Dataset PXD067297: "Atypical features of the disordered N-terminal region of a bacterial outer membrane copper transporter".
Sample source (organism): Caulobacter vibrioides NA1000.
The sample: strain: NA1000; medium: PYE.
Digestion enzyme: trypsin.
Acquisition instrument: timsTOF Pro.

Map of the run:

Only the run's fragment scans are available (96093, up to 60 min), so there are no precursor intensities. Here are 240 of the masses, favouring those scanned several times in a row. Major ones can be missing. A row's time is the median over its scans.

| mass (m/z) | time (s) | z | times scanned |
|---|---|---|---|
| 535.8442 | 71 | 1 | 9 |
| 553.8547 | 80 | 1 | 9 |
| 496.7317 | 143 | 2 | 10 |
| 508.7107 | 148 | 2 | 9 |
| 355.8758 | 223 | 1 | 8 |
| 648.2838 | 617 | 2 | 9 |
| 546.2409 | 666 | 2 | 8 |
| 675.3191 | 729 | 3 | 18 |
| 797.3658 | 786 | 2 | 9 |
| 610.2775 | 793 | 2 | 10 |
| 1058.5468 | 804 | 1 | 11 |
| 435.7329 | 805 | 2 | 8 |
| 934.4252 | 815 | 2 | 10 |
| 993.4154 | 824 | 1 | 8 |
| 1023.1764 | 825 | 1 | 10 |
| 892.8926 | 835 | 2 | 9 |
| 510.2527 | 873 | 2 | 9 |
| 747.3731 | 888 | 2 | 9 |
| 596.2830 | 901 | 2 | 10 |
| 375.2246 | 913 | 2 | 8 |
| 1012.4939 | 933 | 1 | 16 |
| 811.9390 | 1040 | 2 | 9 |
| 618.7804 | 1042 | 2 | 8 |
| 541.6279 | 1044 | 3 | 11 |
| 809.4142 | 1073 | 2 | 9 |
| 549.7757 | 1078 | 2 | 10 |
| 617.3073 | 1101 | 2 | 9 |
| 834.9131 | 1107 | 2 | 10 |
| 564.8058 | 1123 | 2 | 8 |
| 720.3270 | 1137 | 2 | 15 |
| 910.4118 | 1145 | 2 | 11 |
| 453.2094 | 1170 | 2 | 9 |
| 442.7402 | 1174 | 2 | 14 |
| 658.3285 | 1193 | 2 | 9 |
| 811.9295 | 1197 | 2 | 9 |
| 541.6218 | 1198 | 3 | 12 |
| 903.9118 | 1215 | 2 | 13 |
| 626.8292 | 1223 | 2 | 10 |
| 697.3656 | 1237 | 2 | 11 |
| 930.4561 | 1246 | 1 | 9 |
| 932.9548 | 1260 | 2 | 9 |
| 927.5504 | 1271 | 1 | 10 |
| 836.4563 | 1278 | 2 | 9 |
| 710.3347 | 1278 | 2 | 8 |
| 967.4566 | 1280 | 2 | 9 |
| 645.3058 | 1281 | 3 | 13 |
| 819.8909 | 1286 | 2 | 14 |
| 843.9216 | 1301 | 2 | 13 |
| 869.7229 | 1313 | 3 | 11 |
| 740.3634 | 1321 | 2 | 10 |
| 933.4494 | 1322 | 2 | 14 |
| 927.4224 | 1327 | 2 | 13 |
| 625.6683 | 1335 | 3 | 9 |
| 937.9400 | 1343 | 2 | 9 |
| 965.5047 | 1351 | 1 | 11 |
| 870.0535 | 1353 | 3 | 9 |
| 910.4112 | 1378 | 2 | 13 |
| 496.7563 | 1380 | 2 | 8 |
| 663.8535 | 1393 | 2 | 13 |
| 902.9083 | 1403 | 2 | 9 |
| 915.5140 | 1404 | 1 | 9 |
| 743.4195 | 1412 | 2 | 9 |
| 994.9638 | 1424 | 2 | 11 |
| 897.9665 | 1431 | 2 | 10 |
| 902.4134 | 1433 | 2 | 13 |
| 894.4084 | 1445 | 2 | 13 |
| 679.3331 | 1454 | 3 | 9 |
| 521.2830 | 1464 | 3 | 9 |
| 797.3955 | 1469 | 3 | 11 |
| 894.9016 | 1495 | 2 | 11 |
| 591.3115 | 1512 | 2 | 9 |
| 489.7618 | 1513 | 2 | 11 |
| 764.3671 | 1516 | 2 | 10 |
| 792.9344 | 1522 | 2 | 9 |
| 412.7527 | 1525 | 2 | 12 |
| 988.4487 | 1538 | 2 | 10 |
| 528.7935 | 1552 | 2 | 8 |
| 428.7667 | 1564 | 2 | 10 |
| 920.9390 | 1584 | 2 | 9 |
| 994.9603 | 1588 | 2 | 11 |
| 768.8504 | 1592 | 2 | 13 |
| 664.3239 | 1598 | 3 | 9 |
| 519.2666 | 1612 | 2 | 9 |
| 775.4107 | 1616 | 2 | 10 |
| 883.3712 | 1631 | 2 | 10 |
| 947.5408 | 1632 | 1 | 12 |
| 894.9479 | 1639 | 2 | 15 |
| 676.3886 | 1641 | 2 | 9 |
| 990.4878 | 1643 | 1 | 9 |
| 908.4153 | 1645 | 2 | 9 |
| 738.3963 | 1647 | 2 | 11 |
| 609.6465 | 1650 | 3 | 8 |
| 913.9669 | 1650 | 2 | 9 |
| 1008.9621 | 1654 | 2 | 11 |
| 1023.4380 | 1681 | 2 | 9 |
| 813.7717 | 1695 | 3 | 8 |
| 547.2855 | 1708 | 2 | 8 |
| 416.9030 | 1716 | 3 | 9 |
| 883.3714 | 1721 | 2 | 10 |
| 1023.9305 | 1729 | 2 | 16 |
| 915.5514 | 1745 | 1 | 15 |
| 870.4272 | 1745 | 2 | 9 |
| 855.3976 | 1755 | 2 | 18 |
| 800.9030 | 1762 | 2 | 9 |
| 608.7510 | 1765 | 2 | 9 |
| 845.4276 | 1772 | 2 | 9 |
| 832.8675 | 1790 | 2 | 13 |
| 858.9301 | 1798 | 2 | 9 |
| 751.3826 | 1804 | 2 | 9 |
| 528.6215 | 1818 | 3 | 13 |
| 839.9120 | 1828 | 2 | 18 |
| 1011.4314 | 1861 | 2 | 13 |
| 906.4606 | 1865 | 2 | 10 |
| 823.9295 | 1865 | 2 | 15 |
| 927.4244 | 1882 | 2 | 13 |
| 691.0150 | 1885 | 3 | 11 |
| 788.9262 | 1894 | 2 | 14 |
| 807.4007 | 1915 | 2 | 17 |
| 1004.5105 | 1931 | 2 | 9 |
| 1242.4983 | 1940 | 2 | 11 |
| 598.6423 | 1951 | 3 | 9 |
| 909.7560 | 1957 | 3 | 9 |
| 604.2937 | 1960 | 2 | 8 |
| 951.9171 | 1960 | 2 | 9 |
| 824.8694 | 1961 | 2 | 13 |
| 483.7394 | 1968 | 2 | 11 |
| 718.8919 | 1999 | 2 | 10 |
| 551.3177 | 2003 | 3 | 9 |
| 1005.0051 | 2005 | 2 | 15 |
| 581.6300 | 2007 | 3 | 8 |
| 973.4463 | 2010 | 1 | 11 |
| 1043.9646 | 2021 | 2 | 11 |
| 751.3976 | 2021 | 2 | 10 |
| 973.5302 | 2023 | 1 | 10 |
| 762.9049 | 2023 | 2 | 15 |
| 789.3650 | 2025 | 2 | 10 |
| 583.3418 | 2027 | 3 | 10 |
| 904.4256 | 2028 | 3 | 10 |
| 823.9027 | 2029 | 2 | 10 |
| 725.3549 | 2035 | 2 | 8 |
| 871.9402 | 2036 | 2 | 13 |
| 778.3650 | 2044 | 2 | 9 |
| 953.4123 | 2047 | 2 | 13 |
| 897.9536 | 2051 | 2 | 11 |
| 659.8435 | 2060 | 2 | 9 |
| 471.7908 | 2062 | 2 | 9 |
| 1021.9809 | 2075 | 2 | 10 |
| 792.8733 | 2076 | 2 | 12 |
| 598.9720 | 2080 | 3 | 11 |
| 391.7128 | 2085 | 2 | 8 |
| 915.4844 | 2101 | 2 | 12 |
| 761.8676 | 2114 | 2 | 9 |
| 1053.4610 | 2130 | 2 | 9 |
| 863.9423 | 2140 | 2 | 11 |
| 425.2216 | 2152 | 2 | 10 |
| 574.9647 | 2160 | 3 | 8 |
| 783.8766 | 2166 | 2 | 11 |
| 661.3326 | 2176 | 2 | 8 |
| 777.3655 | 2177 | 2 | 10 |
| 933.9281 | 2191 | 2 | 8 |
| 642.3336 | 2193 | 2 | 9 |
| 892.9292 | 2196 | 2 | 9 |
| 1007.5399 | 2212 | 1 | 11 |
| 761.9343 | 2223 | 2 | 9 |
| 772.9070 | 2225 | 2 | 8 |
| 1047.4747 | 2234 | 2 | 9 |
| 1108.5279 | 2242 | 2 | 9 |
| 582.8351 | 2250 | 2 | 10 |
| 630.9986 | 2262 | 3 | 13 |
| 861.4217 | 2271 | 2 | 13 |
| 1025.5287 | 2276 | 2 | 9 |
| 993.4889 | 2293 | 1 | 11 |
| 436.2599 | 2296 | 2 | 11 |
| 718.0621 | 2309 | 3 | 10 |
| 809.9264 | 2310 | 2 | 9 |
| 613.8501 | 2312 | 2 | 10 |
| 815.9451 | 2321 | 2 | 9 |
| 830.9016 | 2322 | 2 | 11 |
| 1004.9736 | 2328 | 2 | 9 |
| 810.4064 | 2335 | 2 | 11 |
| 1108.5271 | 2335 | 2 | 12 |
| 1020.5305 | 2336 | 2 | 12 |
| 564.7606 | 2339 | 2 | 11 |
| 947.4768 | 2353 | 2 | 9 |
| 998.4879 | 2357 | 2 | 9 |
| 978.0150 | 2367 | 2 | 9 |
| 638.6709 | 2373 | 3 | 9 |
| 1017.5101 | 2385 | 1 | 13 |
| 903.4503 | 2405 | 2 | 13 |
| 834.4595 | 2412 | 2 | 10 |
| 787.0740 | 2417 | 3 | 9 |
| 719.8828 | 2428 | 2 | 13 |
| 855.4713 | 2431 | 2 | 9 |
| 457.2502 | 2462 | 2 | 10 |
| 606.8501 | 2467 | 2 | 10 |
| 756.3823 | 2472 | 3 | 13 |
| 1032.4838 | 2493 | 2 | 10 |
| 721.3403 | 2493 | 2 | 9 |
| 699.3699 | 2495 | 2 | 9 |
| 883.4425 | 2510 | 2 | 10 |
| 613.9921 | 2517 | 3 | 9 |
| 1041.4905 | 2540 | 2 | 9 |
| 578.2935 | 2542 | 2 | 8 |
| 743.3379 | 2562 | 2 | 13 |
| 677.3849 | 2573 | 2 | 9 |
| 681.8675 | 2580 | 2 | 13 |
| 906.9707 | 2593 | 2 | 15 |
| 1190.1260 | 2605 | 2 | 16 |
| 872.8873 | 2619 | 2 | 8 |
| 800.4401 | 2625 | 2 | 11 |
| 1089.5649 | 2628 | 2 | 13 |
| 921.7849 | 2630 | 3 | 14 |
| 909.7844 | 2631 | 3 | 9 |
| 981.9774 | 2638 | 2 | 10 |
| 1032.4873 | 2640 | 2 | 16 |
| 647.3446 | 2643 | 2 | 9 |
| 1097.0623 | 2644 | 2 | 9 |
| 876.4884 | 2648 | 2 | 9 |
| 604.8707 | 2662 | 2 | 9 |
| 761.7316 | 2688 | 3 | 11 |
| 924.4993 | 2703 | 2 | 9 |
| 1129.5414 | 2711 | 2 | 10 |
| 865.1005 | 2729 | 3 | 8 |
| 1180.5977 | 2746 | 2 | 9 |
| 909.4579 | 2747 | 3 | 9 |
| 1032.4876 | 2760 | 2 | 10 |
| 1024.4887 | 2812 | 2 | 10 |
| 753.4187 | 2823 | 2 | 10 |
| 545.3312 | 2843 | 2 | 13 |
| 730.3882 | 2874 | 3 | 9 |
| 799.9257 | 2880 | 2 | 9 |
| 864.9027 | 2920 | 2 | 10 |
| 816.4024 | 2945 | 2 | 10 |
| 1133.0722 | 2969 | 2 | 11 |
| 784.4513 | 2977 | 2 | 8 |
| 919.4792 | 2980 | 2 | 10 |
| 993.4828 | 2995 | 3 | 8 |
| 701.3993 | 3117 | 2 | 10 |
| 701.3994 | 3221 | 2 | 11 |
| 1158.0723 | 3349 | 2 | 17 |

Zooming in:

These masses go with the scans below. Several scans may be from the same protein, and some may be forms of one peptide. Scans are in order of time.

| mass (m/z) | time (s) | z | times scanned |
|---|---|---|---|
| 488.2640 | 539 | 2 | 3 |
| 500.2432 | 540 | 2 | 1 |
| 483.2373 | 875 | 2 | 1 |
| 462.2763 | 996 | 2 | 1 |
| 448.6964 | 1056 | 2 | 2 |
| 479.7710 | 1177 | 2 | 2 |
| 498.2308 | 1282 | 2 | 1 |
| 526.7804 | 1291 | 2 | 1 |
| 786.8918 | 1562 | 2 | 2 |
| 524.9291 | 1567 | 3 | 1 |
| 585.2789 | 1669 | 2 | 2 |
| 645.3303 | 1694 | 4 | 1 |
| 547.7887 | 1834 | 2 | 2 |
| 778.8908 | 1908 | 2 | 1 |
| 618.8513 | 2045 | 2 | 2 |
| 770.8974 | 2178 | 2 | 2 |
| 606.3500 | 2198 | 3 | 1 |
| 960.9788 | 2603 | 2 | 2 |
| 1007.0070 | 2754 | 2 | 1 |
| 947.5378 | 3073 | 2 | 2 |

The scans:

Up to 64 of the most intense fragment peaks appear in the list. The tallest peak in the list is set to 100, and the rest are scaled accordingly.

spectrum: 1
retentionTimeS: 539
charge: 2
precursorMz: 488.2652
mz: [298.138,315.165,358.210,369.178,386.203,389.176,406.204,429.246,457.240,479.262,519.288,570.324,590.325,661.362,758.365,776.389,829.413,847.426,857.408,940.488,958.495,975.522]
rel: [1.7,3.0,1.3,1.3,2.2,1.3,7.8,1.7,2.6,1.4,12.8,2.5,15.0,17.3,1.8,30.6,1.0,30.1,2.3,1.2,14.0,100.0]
Peptide: KADAALSSGR
Conf.: 0.99
Alternative assignments: none close
From: Small ribosomal subunit protein uS19 (rpsS, B8H4D8)
Ions assigned:
ion	m/z
y4	406.20
y5	519.29
y6	590.33
y7	661.36
y8	776.39
y9	847.43
b3	315.17
b4	386.20
b5	457.24
b6	570.32
y4-NH3	389.18
y9-H2O	829.41
b3-NH3	298.14
b4-NH3	369.18
a4	358.21
a5	429.25
p-H2O^2	479.26
p	975.52

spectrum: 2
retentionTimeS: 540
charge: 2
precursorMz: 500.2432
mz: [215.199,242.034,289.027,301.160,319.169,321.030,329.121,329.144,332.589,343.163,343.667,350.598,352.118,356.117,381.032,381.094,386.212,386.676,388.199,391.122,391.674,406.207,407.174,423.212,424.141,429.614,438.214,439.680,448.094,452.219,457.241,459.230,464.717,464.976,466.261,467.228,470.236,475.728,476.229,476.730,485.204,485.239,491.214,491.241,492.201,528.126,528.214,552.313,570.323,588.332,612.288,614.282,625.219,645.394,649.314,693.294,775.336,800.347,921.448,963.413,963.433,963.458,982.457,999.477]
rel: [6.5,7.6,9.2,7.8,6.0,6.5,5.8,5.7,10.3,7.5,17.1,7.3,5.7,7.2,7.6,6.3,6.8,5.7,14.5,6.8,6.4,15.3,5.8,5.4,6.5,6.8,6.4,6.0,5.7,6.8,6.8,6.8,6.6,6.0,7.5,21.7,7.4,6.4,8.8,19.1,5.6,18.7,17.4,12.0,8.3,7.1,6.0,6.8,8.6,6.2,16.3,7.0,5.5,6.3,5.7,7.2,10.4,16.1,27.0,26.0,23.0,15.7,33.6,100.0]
Peptide: no reliable match

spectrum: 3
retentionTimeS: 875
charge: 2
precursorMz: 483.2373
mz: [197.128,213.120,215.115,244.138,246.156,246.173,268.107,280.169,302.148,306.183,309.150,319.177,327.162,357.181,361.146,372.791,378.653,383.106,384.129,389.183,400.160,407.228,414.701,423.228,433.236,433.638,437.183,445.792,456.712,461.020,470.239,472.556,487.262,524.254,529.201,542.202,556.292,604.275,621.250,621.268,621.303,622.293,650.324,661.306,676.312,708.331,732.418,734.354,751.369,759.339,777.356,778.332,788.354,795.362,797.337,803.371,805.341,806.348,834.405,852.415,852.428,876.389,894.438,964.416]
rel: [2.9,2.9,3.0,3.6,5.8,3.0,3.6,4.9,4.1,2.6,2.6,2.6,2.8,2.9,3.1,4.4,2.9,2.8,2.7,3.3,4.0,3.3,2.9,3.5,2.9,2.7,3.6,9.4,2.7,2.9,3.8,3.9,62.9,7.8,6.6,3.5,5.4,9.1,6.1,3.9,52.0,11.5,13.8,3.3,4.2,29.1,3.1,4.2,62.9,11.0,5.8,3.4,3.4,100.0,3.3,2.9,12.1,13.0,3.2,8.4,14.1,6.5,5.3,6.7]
Peptide: AVSSPYDAR
Conf.: 0.99
Alternative assignments: none close
From: Endonuclease/exonuclease/phosphatase family protein (CCNA_00557, A0A0H3C408)
Ions assigned:
ion	m/z
y2	246.16
y4	524.25
y5	621.30
y6	708.33
y7	795.36
y8	894.44
y5-NH3	604.28
y5-H2O^2	302.15
y7-H2O	777.36
y7-NH3	778.33
y7-H2O^2	389.18
b4-H2O	327.16

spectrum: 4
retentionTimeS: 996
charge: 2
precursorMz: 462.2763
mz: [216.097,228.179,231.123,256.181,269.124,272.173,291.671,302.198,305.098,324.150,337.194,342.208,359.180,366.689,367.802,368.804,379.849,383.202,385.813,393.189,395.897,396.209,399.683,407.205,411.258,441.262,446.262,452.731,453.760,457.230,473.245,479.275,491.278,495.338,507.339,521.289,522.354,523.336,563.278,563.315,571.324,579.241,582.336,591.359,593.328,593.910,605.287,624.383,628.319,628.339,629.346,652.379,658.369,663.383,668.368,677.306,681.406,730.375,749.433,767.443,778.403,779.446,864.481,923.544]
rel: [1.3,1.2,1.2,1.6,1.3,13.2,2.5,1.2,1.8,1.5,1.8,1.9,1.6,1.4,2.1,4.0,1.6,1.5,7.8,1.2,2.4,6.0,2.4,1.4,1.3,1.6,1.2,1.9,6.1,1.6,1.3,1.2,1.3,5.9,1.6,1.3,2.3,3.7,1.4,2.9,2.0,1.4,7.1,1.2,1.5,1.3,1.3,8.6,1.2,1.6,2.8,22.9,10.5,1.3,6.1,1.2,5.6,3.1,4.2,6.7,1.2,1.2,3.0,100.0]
Peptide: RVPGLEPR
Conf.: 0.99
Alternative assignments: none close
From: Endonuclease/exonuclease/phosphatase family protein (CCNA_00557, A0A0H3C408)
Ions assigned:
ion	m/z
y2	272.17
y5	571.32
y6	668.37
y7	767.44
b2	256.18
b5	523.34
b6	652.38
b7	749.43
y3-H2O	383.20
a2	228.18
a5	495.34
a6	624.38
p-NH3^2	453.76
p	923.54

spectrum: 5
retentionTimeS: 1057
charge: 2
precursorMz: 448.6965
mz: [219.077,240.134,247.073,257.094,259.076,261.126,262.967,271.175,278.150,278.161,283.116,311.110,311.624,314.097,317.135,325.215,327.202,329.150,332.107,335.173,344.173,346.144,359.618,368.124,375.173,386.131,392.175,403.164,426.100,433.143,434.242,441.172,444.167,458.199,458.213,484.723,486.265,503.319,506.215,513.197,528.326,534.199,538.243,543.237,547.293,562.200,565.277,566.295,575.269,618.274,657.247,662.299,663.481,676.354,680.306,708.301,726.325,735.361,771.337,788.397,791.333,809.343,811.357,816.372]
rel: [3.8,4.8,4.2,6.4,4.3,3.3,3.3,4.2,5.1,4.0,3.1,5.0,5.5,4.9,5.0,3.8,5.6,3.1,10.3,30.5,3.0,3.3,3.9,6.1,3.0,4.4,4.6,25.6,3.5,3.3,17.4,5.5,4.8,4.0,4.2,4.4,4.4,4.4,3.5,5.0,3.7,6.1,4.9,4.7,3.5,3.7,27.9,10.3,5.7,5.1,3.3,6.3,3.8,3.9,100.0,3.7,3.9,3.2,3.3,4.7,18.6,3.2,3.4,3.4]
Peptide: SEDMVGMK
Conf.: 0.99
Alternative assignments: none close
From: Small ribosomal subunit protein uS19 (rpsS, B8H4D8)
Ions assigned:
ion	m/z
y2	278.15
y3	335.17
y4	434.24
y5	565.28
y6	680.31
y7	809.34
b3	332.11
y2-NH3	261.13
y6-H2O	662.30
y7-H2O	791.33
b3-H2O	314.10
int DM-CO	219.08
int DM	247.07
int DMVG	403.16

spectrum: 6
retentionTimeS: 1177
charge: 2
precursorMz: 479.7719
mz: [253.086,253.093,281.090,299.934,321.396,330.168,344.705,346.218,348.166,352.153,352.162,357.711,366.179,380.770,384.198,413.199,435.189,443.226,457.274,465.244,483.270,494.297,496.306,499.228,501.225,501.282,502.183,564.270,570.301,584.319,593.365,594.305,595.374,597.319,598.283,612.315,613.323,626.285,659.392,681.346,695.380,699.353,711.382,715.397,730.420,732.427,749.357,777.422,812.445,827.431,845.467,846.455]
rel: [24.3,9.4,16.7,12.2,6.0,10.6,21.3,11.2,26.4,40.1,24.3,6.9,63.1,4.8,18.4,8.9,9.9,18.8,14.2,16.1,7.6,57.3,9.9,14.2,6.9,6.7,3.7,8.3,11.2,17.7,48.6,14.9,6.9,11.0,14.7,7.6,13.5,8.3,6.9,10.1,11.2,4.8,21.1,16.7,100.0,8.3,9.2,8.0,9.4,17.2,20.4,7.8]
Peptide: IDHVFVTK
Conf.: 0.99
Alternative assignments: none close
From: Endonuclease/exonuclease/phosphatase family protein (CCNA_00557, A0A0H3C408)
Ions assigned:
ion	m/z
y4	494.30
y5	593.37
y6	730.42
y7	845.47
b3	366.18
b4	465.24
b5	612.32
b6	711.38
b7	812.45
y7-H2O	827.43
b3-H2O	348.17
b5-H2O	594.31
a5	584.32
int DH	253.09
int DHV	352.16
int HVFV	483.27
int DHVF	499.23

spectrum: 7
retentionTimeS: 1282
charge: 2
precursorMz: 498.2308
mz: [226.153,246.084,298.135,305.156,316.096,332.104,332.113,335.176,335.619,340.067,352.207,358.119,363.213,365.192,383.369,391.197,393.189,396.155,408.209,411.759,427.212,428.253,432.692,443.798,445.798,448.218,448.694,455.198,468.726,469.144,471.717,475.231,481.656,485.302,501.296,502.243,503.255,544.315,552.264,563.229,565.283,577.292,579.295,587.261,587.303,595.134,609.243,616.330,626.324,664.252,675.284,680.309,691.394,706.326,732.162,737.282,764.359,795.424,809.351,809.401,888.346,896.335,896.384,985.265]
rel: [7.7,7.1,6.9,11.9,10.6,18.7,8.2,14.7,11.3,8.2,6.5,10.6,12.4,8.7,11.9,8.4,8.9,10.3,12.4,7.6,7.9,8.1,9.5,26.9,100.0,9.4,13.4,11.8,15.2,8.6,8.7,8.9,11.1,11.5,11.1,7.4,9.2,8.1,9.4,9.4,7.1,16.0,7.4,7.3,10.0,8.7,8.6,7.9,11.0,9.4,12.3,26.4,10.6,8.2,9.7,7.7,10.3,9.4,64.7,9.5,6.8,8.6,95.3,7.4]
Compared with scan 5, the neutral mass is about 99.07 Da heavier. Shared peaks include scan 5's y3, y5, y6 and y7.
Peptide: VSEDMVGMK
Conf.: 0.99
Alternative assignments: none close
From: Small ribosomal subunit protein uS19 (rpsS, B8H4D8)
Ions assigned:
ion	m/z
y3	335.18
y5	565.28
y6	680.31
y7	809.35
y8	896.38
y8^2	448.69

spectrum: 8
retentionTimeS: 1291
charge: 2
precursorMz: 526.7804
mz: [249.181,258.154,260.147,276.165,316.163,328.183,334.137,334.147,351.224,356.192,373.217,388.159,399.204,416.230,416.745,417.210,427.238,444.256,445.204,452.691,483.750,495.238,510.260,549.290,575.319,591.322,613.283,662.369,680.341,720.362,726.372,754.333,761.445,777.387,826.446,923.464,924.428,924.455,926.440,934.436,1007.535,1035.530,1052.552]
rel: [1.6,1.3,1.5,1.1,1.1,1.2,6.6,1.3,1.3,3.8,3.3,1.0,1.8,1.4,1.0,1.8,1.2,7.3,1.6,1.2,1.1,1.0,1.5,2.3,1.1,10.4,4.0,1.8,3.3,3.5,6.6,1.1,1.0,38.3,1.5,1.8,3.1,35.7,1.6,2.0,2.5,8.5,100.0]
Peptide: KFGEFAPTR
Conf.: 0.99
Alternative assignments: none close
From: Small ribosomal subunit protein uS19 (rpsS, B8H4D8)
Ions assigned:
ion	m/z
y3	373.22
y4	444.26
y5	591.32
y6	720.36
y8	924.46
b2	276.17
b6	680.34
b7	777.39
y2-H2O	258.15
y3-NH3	356.19
b3-NH3	316.16
b4-NH3	445.20
p	1052.55
int FGE	334.14
int FAPT	417.21

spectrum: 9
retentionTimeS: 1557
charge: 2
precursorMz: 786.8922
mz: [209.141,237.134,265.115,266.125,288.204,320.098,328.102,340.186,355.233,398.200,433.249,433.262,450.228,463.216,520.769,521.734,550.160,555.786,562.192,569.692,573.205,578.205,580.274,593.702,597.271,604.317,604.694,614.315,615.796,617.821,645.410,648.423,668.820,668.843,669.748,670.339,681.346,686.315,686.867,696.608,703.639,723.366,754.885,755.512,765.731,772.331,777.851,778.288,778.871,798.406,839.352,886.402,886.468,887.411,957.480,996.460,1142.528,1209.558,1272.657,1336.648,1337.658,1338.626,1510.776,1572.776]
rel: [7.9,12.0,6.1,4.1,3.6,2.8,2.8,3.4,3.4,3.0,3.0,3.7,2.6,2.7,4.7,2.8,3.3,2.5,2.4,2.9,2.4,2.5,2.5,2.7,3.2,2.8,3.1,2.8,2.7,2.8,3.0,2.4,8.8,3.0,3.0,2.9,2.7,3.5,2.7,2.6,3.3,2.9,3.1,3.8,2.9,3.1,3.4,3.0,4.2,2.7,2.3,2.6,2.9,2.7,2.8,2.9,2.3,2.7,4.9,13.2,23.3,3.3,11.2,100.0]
Peptide: HVPVLVSEDM(+15.99)VGM(+15.99)K
Conf.: 0.90
Alternative assignments: none close
From: Small ribosomal subunit protein uS19 (rpsS, B8H4D8)
Ions assigned:
ion	m/z
y5	597.27
y12	1336.65
y12^2	668.82
b2	237.13
b4	433.26
b6	645.41
a2	209.14
p-CH4SO^2	754.89
p	1572.78

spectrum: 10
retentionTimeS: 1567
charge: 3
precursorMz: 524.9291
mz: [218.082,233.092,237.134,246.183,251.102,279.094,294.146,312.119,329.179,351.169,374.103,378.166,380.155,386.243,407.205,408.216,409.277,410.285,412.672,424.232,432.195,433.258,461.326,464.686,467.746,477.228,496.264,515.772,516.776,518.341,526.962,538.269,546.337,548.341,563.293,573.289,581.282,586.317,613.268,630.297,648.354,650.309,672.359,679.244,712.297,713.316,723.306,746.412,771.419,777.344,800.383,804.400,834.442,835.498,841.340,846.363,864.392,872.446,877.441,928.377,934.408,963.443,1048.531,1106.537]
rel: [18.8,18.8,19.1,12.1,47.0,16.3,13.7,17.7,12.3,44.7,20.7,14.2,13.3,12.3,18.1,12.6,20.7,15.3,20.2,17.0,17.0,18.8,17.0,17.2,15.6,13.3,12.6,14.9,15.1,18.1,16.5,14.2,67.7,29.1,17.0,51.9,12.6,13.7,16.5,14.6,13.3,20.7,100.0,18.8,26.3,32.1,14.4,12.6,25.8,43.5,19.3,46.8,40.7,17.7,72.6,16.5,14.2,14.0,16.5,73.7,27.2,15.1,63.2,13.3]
Peptide: HVPVLVSEDM(+15.99)VGM(+15.99)K
Conf.: 0.99
Alternative assignments: none close
From: Small ribosomal subunit protein uS19 (rpsS, B8H4D8)
Ions assigned:
ion	m/z
y2	294.15
y3	351.17
y6	712.30
y7	841.34
y8	928.38
y8^2	464.69
b2	237.13
b4	433.26
b5	546.34
y7-CH4SO	777.34
y9-CH4SO	963.44
a5	518.34
int VPVL	409.28

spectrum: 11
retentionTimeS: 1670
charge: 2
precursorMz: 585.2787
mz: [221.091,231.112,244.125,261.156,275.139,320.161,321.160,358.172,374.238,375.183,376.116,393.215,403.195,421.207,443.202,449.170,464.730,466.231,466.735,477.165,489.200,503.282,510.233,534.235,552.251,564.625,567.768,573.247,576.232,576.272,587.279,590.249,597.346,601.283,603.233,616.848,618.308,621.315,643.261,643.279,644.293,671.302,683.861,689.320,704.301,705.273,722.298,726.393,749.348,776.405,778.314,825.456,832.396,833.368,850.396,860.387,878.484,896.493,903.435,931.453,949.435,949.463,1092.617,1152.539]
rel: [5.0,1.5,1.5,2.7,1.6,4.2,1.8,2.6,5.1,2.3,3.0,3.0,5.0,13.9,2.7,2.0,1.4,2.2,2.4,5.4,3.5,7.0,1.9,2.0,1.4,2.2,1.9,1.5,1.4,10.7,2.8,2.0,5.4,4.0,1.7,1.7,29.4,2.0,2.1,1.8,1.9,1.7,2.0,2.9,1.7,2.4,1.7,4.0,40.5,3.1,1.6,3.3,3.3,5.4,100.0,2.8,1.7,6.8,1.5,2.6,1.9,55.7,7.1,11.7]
Peptide: GYVTMDELNK
Conf.: 0.99
Alternative assignments: none close
From: RNA polymerase sigma factor RpoD (rpoD, P52324)
Ions assigned:
ion	m/z
y2	261.16
y3	374.24
y4	503.28
y5	618.31
y6	749.35
y6^2	375.18
y7	850.40
y8	949.46
b2	221.09
b3	320.16
b4	421.21
b5	552.25
y2-NH3	244.13
y5-NH3	601.28
y7-H2O	832.40
y7-NH3	833.37
y8-H2O	931.45
y8-H2O^2	466.23
b4-H2O	403.20
b5-H2O	534.24
b7-H2O	778.31
a4	393.22
p-H2O^2	576.27
int MDE	376.12
int TMDE	477.17
int MDEL	489.20
y8-H2O^2 13C	466.74

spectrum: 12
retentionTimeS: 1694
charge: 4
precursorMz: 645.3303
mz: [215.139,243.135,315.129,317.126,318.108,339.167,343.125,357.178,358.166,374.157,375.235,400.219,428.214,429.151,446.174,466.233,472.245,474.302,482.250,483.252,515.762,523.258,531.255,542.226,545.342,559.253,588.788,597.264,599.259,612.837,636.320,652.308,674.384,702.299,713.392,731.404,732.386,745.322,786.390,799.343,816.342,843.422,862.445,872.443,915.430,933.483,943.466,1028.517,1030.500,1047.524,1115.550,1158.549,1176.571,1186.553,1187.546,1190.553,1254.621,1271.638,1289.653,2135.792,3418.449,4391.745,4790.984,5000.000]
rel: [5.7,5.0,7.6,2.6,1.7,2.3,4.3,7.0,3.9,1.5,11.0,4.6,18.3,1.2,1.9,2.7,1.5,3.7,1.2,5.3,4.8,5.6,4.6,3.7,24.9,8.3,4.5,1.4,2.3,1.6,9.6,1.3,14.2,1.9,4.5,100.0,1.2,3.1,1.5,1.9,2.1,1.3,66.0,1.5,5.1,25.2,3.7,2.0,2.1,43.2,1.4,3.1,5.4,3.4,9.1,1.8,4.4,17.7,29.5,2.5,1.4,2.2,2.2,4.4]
Peptide: QGALLLEQDGIIKPW(+15.99)MGGEISLR + a calcium ion in place of two protons (+37.947 Da) (site open)
Conf.: 0.20
Alternative assignments: QGALLLEQDGIIKP(+15.99)WMGGEISLR, carrying a calcium ion in place of two protons (+37.947 Da) at an undetermined site [0.10]; QGALLLEQDGIIKPWM(+15.99)GGEISLR with a calcium ion in place of two protons (+37.947 Da) (unlocalised) [0.05]
From: Bifunctional ligase/repressor BirA (birA, P06709, Escherichia coli), a common contaminant, if the peptide is right
Ions assigned for the first candidate:
ion	m/z
y3	375.24
y6	674.38
y7	731.40
y8	862.45
y7-H2O	713.39
b11-H2O	1158.55
b12-H2O	1271.64
p^2	1289.65
int LE-CO	215.14
int LE	243.14
int GGEI	357.18

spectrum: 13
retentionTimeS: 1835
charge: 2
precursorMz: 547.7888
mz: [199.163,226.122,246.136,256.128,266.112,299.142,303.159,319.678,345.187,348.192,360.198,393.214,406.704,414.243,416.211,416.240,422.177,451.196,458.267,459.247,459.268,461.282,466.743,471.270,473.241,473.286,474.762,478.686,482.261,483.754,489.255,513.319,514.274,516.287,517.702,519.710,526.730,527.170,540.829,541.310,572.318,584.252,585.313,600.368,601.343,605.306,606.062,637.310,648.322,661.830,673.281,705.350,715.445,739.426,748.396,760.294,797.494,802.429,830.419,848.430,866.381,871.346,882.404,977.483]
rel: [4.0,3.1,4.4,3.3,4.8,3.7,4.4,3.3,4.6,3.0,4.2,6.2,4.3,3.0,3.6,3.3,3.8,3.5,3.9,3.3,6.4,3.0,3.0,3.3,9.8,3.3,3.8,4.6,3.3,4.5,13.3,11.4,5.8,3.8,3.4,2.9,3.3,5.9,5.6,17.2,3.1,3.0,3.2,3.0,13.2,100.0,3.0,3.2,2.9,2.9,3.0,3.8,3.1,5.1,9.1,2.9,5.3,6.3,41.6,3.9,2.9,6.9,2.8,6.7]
Peptide: RSTIM(+15.99)PQFV
Conf.: 0.95
Alternative assignments: none close
From: Small ribosomal subunit protein uS19 (rpsS, B8H4D8)
Ions assigned:
ion	m/z
y3	393.21
y5	637.31
b3	345.19
b4	458.27
b5	605.31
b5^2	303.16
b7	830.42
b8	977.48
b8^2	489.26
y4-NH3	473.24
b5-CH4SO	541.31
b7-H2O^2	406.70
a7	802.43

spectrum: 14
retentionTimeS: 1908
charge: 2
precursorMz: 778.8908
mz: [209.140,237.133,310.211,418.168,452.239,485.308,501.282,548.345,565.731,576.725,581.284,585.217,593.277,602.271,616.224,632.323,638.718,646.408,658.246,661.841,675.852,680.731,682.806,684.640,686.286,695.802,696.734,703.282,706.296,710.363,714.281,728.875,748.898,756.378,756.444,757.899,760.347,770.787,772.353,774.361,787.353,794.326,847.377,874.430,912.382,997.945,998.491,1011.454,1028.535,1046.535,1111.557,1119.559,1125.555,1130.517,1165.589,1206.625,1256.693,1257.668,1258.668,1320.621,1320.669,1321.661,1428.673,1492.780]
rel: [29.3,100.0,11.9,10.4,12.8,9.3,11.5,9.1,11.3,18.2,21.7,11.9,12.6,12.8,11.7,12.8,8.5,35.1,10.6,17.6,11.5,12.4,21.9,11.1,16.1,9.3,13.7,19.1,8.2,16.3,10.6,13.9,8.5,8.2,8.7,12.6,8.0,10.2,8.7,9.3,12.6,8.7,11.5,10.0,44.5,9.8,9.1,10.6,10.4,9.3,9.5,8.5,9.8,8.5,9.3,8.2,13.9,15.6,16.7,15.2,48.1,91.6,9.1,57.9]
Peptide: HVPVLVSEDMVGM(+15.99)K
Conf.: 0.98
Alternative assignments: none close
From: Small ribosomal subunit protein uS19 (rpsS, B8H4D8)
Ions assigned:
ion	m/z
y5	581.28
y8	912.38
y9	1011.45
y12	1320.67
y13^2	710.36
b2	237.13
b11	1206.63
b12^2	632.32
a2	209.14
int PVL	310.21

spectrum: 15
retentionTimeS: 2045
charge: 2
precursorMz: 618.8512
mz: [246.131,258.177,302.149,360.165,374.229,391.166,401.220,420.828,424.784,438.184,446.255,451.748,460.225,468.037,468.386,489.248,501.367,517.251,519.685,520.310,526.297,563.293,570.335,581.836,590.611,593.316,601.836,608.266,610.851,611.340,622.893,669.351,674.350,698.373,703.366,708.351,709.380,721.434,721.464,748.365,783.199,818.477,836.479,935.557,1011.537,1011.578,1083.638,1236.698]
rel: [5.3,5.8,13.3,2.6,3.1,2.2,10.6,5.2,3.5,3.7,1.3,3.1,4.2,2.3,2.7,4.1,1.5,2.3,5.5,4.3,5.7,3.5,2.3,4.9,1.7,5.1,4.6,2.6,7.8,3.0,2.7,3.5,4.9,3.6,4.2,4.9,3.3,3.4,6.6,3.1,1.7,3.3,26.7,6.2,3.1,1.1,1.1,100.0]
Peptide: GPFVDGYLLKK
Conf.: 0.90
Alternative assignments: none close
From: Small ribosomal subunit protein uS19 (rpsS, B8H4D8)
Ions assigned:
ion	m/z
y4	501.37
y6	721.46
y7	836.48
y8	935.56
b3	302.15
b4	401.22
y2-NH3	258.18
y7-H2O	818.48
y10-NH3^2	581.84
p	1236.70

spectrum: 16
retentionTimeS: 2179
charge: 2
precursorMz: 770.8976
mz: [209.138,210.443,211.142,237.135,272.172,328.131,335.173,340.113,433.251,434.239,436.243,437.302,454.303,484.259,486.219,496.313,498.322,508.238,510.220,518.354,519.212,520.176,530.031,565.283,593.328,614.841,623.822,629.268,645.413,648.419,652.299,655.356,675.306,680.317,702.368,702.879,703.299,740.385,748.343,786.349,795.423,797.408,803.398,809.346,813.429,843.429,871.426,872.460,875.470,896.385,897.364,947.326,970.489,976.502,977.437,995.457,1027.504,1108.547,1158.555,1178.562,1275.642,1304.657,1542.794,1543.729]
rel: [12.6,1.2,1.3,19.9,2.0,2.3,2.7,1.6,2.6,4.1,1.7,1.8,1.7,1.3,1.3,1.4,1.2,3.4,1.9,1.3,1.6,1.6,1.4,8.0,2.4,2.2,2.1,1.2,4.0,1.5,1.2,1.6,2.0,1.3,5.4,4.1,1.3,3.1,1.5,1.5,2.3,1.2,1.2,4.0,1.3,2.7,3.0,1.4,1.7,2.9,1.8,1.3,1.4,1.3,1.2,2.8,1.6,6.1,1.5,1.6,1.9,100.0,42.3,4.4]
Against scan 14, this peptide measures about 15.99 Da lighter. Recurring here: scan 14's b2. Shifted by that mass, divided by the ion's charge: that scan's y8 to 896.39, y9 to 995.46, y12 to 1304.66, y13^2 to 702.37.
Peptide: HVPVLVSEDMVGMK
Conf.: 0.99
Alternative assignments: none close
From: Small ribosomal subunit protein uS19 (rpsS, B8H4D8)
Ions assigned:
ion	m/z
y3	335.17
y4	434.24
y5	565.28
y6	680.32
y7	809.35
y8	896.39
y9	995.46
y10	1108.55
y12	1304.66
y13^2	702.37
b2	237.14
b4	433.25
b6	645.41
b9	976.50
y9-H2O	977.44
a2	209.14
int PVLVS	496.31

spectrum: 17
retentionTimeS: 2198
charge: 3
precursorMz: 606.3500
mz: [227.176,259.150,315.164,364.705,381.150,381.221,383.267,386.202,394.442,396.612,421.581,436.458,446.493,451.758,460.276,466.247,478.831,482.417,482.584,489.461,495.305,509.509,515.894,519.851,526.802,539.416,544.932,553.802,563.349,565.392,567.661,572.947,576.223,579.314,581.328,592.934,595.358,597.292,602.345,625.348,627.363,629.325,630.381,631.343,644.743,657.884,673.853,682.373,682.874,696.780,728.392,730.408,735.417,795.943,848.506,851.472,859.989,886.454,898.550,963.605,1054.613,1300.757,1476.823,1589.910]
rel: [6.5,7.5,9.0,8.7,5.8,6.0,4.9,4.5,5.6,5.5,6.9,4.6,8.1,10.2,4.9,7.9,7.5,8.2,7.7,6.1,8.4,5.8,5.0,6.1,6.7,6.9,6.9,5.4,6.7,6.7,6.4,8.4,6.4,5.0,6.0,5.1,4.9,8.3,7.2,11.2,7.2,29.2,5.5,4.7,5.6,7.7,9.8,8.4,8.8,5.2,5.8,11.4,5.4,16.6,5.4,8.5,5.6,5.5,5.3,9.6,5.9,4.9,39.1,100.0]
Peptide: VQIINTHLGLVPQEQK
Conf.: 0.90
Alternative assignments: none close
From: Endonuclease/exonuclease/phosphatase family protein (CCNA_00557, A0A0H3C408)
Ions assigned:
ion	m/z
y5	629.33
y5^2	315.16
y6	728.39
y6^2	364.71
y11^2	625.35
y12^2	682.37
y13	1476.82
y14	1589.91
b8^2	460.28
y3-H2O	386.20
y12-NH3^2	673.85
y13-NH3^2	730.41
b8-NH3^2	451.76
int II	227.18
int LGLV	383.27
y12^2 13C	682.87

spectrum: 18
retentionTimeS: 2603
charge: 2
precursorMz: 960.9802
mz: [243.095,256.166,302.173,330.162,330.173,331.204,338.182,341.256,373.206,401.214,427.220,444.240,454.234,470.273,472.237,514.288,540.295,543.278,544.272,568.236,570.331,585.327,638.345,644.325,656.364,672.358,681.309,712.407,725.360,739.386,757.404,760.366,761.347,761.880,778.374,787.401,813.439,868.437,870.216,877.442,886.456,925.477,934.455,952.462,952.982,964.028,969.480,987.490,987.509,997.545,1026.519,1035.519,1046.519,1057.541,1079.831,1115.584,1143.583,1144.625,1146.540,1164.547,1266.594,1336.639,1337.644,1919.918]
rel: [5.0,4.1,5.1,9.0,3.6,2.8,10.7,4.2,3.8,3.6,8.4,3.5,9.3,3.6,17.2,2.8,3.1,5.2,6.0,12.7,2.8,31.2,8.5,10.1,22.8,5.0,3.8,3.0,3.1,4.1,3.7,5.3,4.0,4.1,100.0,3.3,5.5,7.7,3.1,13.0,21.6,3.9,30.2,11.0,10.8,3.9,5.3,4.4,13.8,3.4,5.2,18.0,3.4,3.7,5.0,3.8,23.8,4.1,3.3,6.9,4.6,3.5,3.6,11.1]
Peptide: SEIAALATETGVPIDDYR
Conf.: 0.99
Alternative assignments: none close
From: RNA polymerase sigma factor RpoD (rpoD, P52324)
Ions assigned:
ion	m/z
y2	338.18
y4	568.24
y5	681.31
y6	778.37
y7	877.44
y8	934.46
y9	1035.52
y10	1164.55
y12	1336.64
y13^2	725.36
b3	330.16
b5	472.24
b6	585.33
b7	656.36
b8	757.40
b9	886.46
b10	987.49
b12	1143.58
y6-H2O	760.37
y6-NH3	761.35
y10-H2O	1146.54
y15-H2O^2	787.40
b5-H2O	454.23
b7-H2O	638.35
b8-H2O	739.39
b9-H2O	868.44
b10-H2O	969.48
b11-H2O	1026.52
a3	302.17
a5	444.24
a12	1115.58
p-NH3^2	952.46
int IAA	256.17
y12 13C	1337.64

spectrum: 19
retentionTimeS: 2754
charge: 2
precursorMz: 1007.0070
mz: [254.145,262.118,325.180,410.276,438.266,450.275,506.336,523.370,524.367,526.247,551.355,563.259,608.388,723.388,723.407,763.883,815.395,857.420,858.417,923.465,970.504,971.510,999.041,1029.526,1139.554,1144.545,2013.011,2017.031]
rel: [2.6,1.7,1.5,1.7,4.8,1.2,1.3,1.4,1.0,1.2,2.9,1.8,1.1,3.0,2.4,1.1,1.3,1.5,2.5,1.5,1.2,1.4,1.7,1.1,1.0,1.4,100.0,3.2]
Peptide: APGVLLGDFNATPYSATYR
Conf.: 0.90
Alternative assignments: none close
From: Endonuclease/exonuclease/phosphatase family protein (CCNA_00557, A0A0H3C408)
Ions assigned:
ion	m/z
y7	857.42
b5	438.27
b6	551.36
b7	608.39
b8	723.41
y10-H2O^2	563.26
b12-NH3	1139.55
a5	410.28
p	2013.01

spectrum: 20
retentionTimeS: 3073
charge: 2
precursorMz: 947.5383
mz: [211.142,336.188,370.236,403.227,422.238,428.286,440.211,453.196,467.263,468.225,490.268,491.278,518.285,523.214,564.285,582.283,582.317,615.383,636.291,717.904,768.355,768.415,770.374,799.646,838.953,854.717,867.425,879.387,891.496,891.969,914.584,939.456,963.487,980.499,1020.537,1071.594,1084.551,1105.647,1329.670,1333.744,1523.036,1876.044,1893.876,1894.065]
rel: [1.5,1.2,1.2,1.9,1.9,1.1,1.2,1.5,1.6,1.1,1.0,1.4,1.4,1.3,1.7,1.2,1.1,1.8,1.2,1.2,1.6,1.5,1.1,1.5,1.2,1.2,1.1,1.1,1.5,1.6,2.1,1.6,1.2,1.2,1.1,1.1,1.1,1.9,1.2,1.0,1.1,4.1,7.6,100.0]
Peptide: LPAANDADLVTVVLVQGAK
Conf.: 0.90
Alternative assignments: none close
From: Conserved hypothetical secreted protein (CCNA_03780, A0A0H3CD68)
Ions assigned:
ion	m/z
y4	403.23
y6	615.38
y9	914.58
b2	211.14
b5	467.26
b6	582.28
b8	768.36
b10	980.50
b6-H2O	564.29
b7-NH3	636.29
b10-NH3	963.49
p	1894.07

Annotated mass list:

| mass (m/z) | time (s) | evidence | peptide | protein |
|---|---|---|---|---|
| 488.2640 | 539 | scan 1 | KADAALSSGR | rpsS |
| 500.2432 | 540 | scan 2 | not assigned | - |
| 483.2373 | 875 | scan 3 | AVSSPYDAR | Endonuclease/exonuclease/phosphatase family protein (A0A0H3C408) |
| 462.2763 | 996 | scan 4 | RVPGLEPR | Endonuclease/exonuclease/phosphatase family protein (A0A0H3C408) |
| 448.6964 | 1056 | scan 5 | SEDMVGMK | rpsS |
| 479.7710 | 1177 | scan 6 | IDHVFVTK | Endonuclease/exonuclease/phosphatase family protein (A0A0H3C408) |
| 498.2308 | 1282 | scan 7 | VSEDMVGMK | rpsS |
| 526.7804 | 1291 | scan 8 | KFGEFAPTR | rpsS |
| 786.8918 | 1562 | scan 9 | HVPVLVSEDM(+15.99)VGM(+15.99)K | rpsS |
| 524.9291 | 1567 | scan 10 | HVPVLVSEDM(+15.99)VGM(+15.99)K | rpsS |
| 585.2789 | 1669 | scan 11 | GYVTMDELNK | rpoD |
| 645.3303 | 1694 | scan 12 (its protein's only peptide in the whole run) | QGALLLEQDGIIKPW(+15.99)MGGEISLR with a calcium ion in place of two protons (+37.947 Da) (unlocalised) (only a guess) | birA of Escherichia coli, a contaminant, if the peptide is right (rests on one peptide) |
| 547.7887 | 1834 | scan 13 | RSTIM(+15.99)PQFV | rpsS |
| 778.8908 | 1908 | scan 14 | HVPVLVSEDMVGM(+15.99)K | rpsS |
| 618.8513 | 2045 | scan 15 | GPFVDGYLLKK | rpsS |
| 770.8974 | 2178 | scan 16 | HVPVLVSEDMVGMK | rpsS |
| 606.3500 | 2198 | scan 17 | VQIINTHLGLVPQEQK | Endonuclease/exonuclease/phosphatase family protein (A0A0H3C408) |
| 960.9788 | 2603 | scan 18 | SEIAALATETGVPIDDYR | rpoD |
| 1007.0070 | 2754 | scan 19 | APGVLLGDFNATPYSATYR | Endonuclease/exonuclease/phosphatase family protein (A0A0H3C408) |
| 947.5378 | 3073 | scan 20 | LPAANDADLVTVVLVQGAK | Conserved hypothetical secreted protein (A0A0H3CD68) |

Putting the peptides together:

- Scans 1, 5, 7, 8, 9, 10, 13, 14, 15 and 16: 7 peptides of Small ribosomal subunit protein uS19 (rpsS, B8H4D8). These scans cover residues 8-27, 37-45 and 57-78 of its 92 residues.
- Scans 3, 4, 6, 17 and 19: 5 peptides of Endonuclease/exonuclease/phosphatase family protein (CCNA_00557, A0A0H3C408). These scans cover residues 103-110, 124-139, 158-176, 209-216 and 222-230 of its 259 residues.
- Scans 11 and 18: 2 peptides of RNA polymerase sigma factor RpoD (rpoD, P52324). These scans cover residues 40-49 and 381-398 of its 652 residues.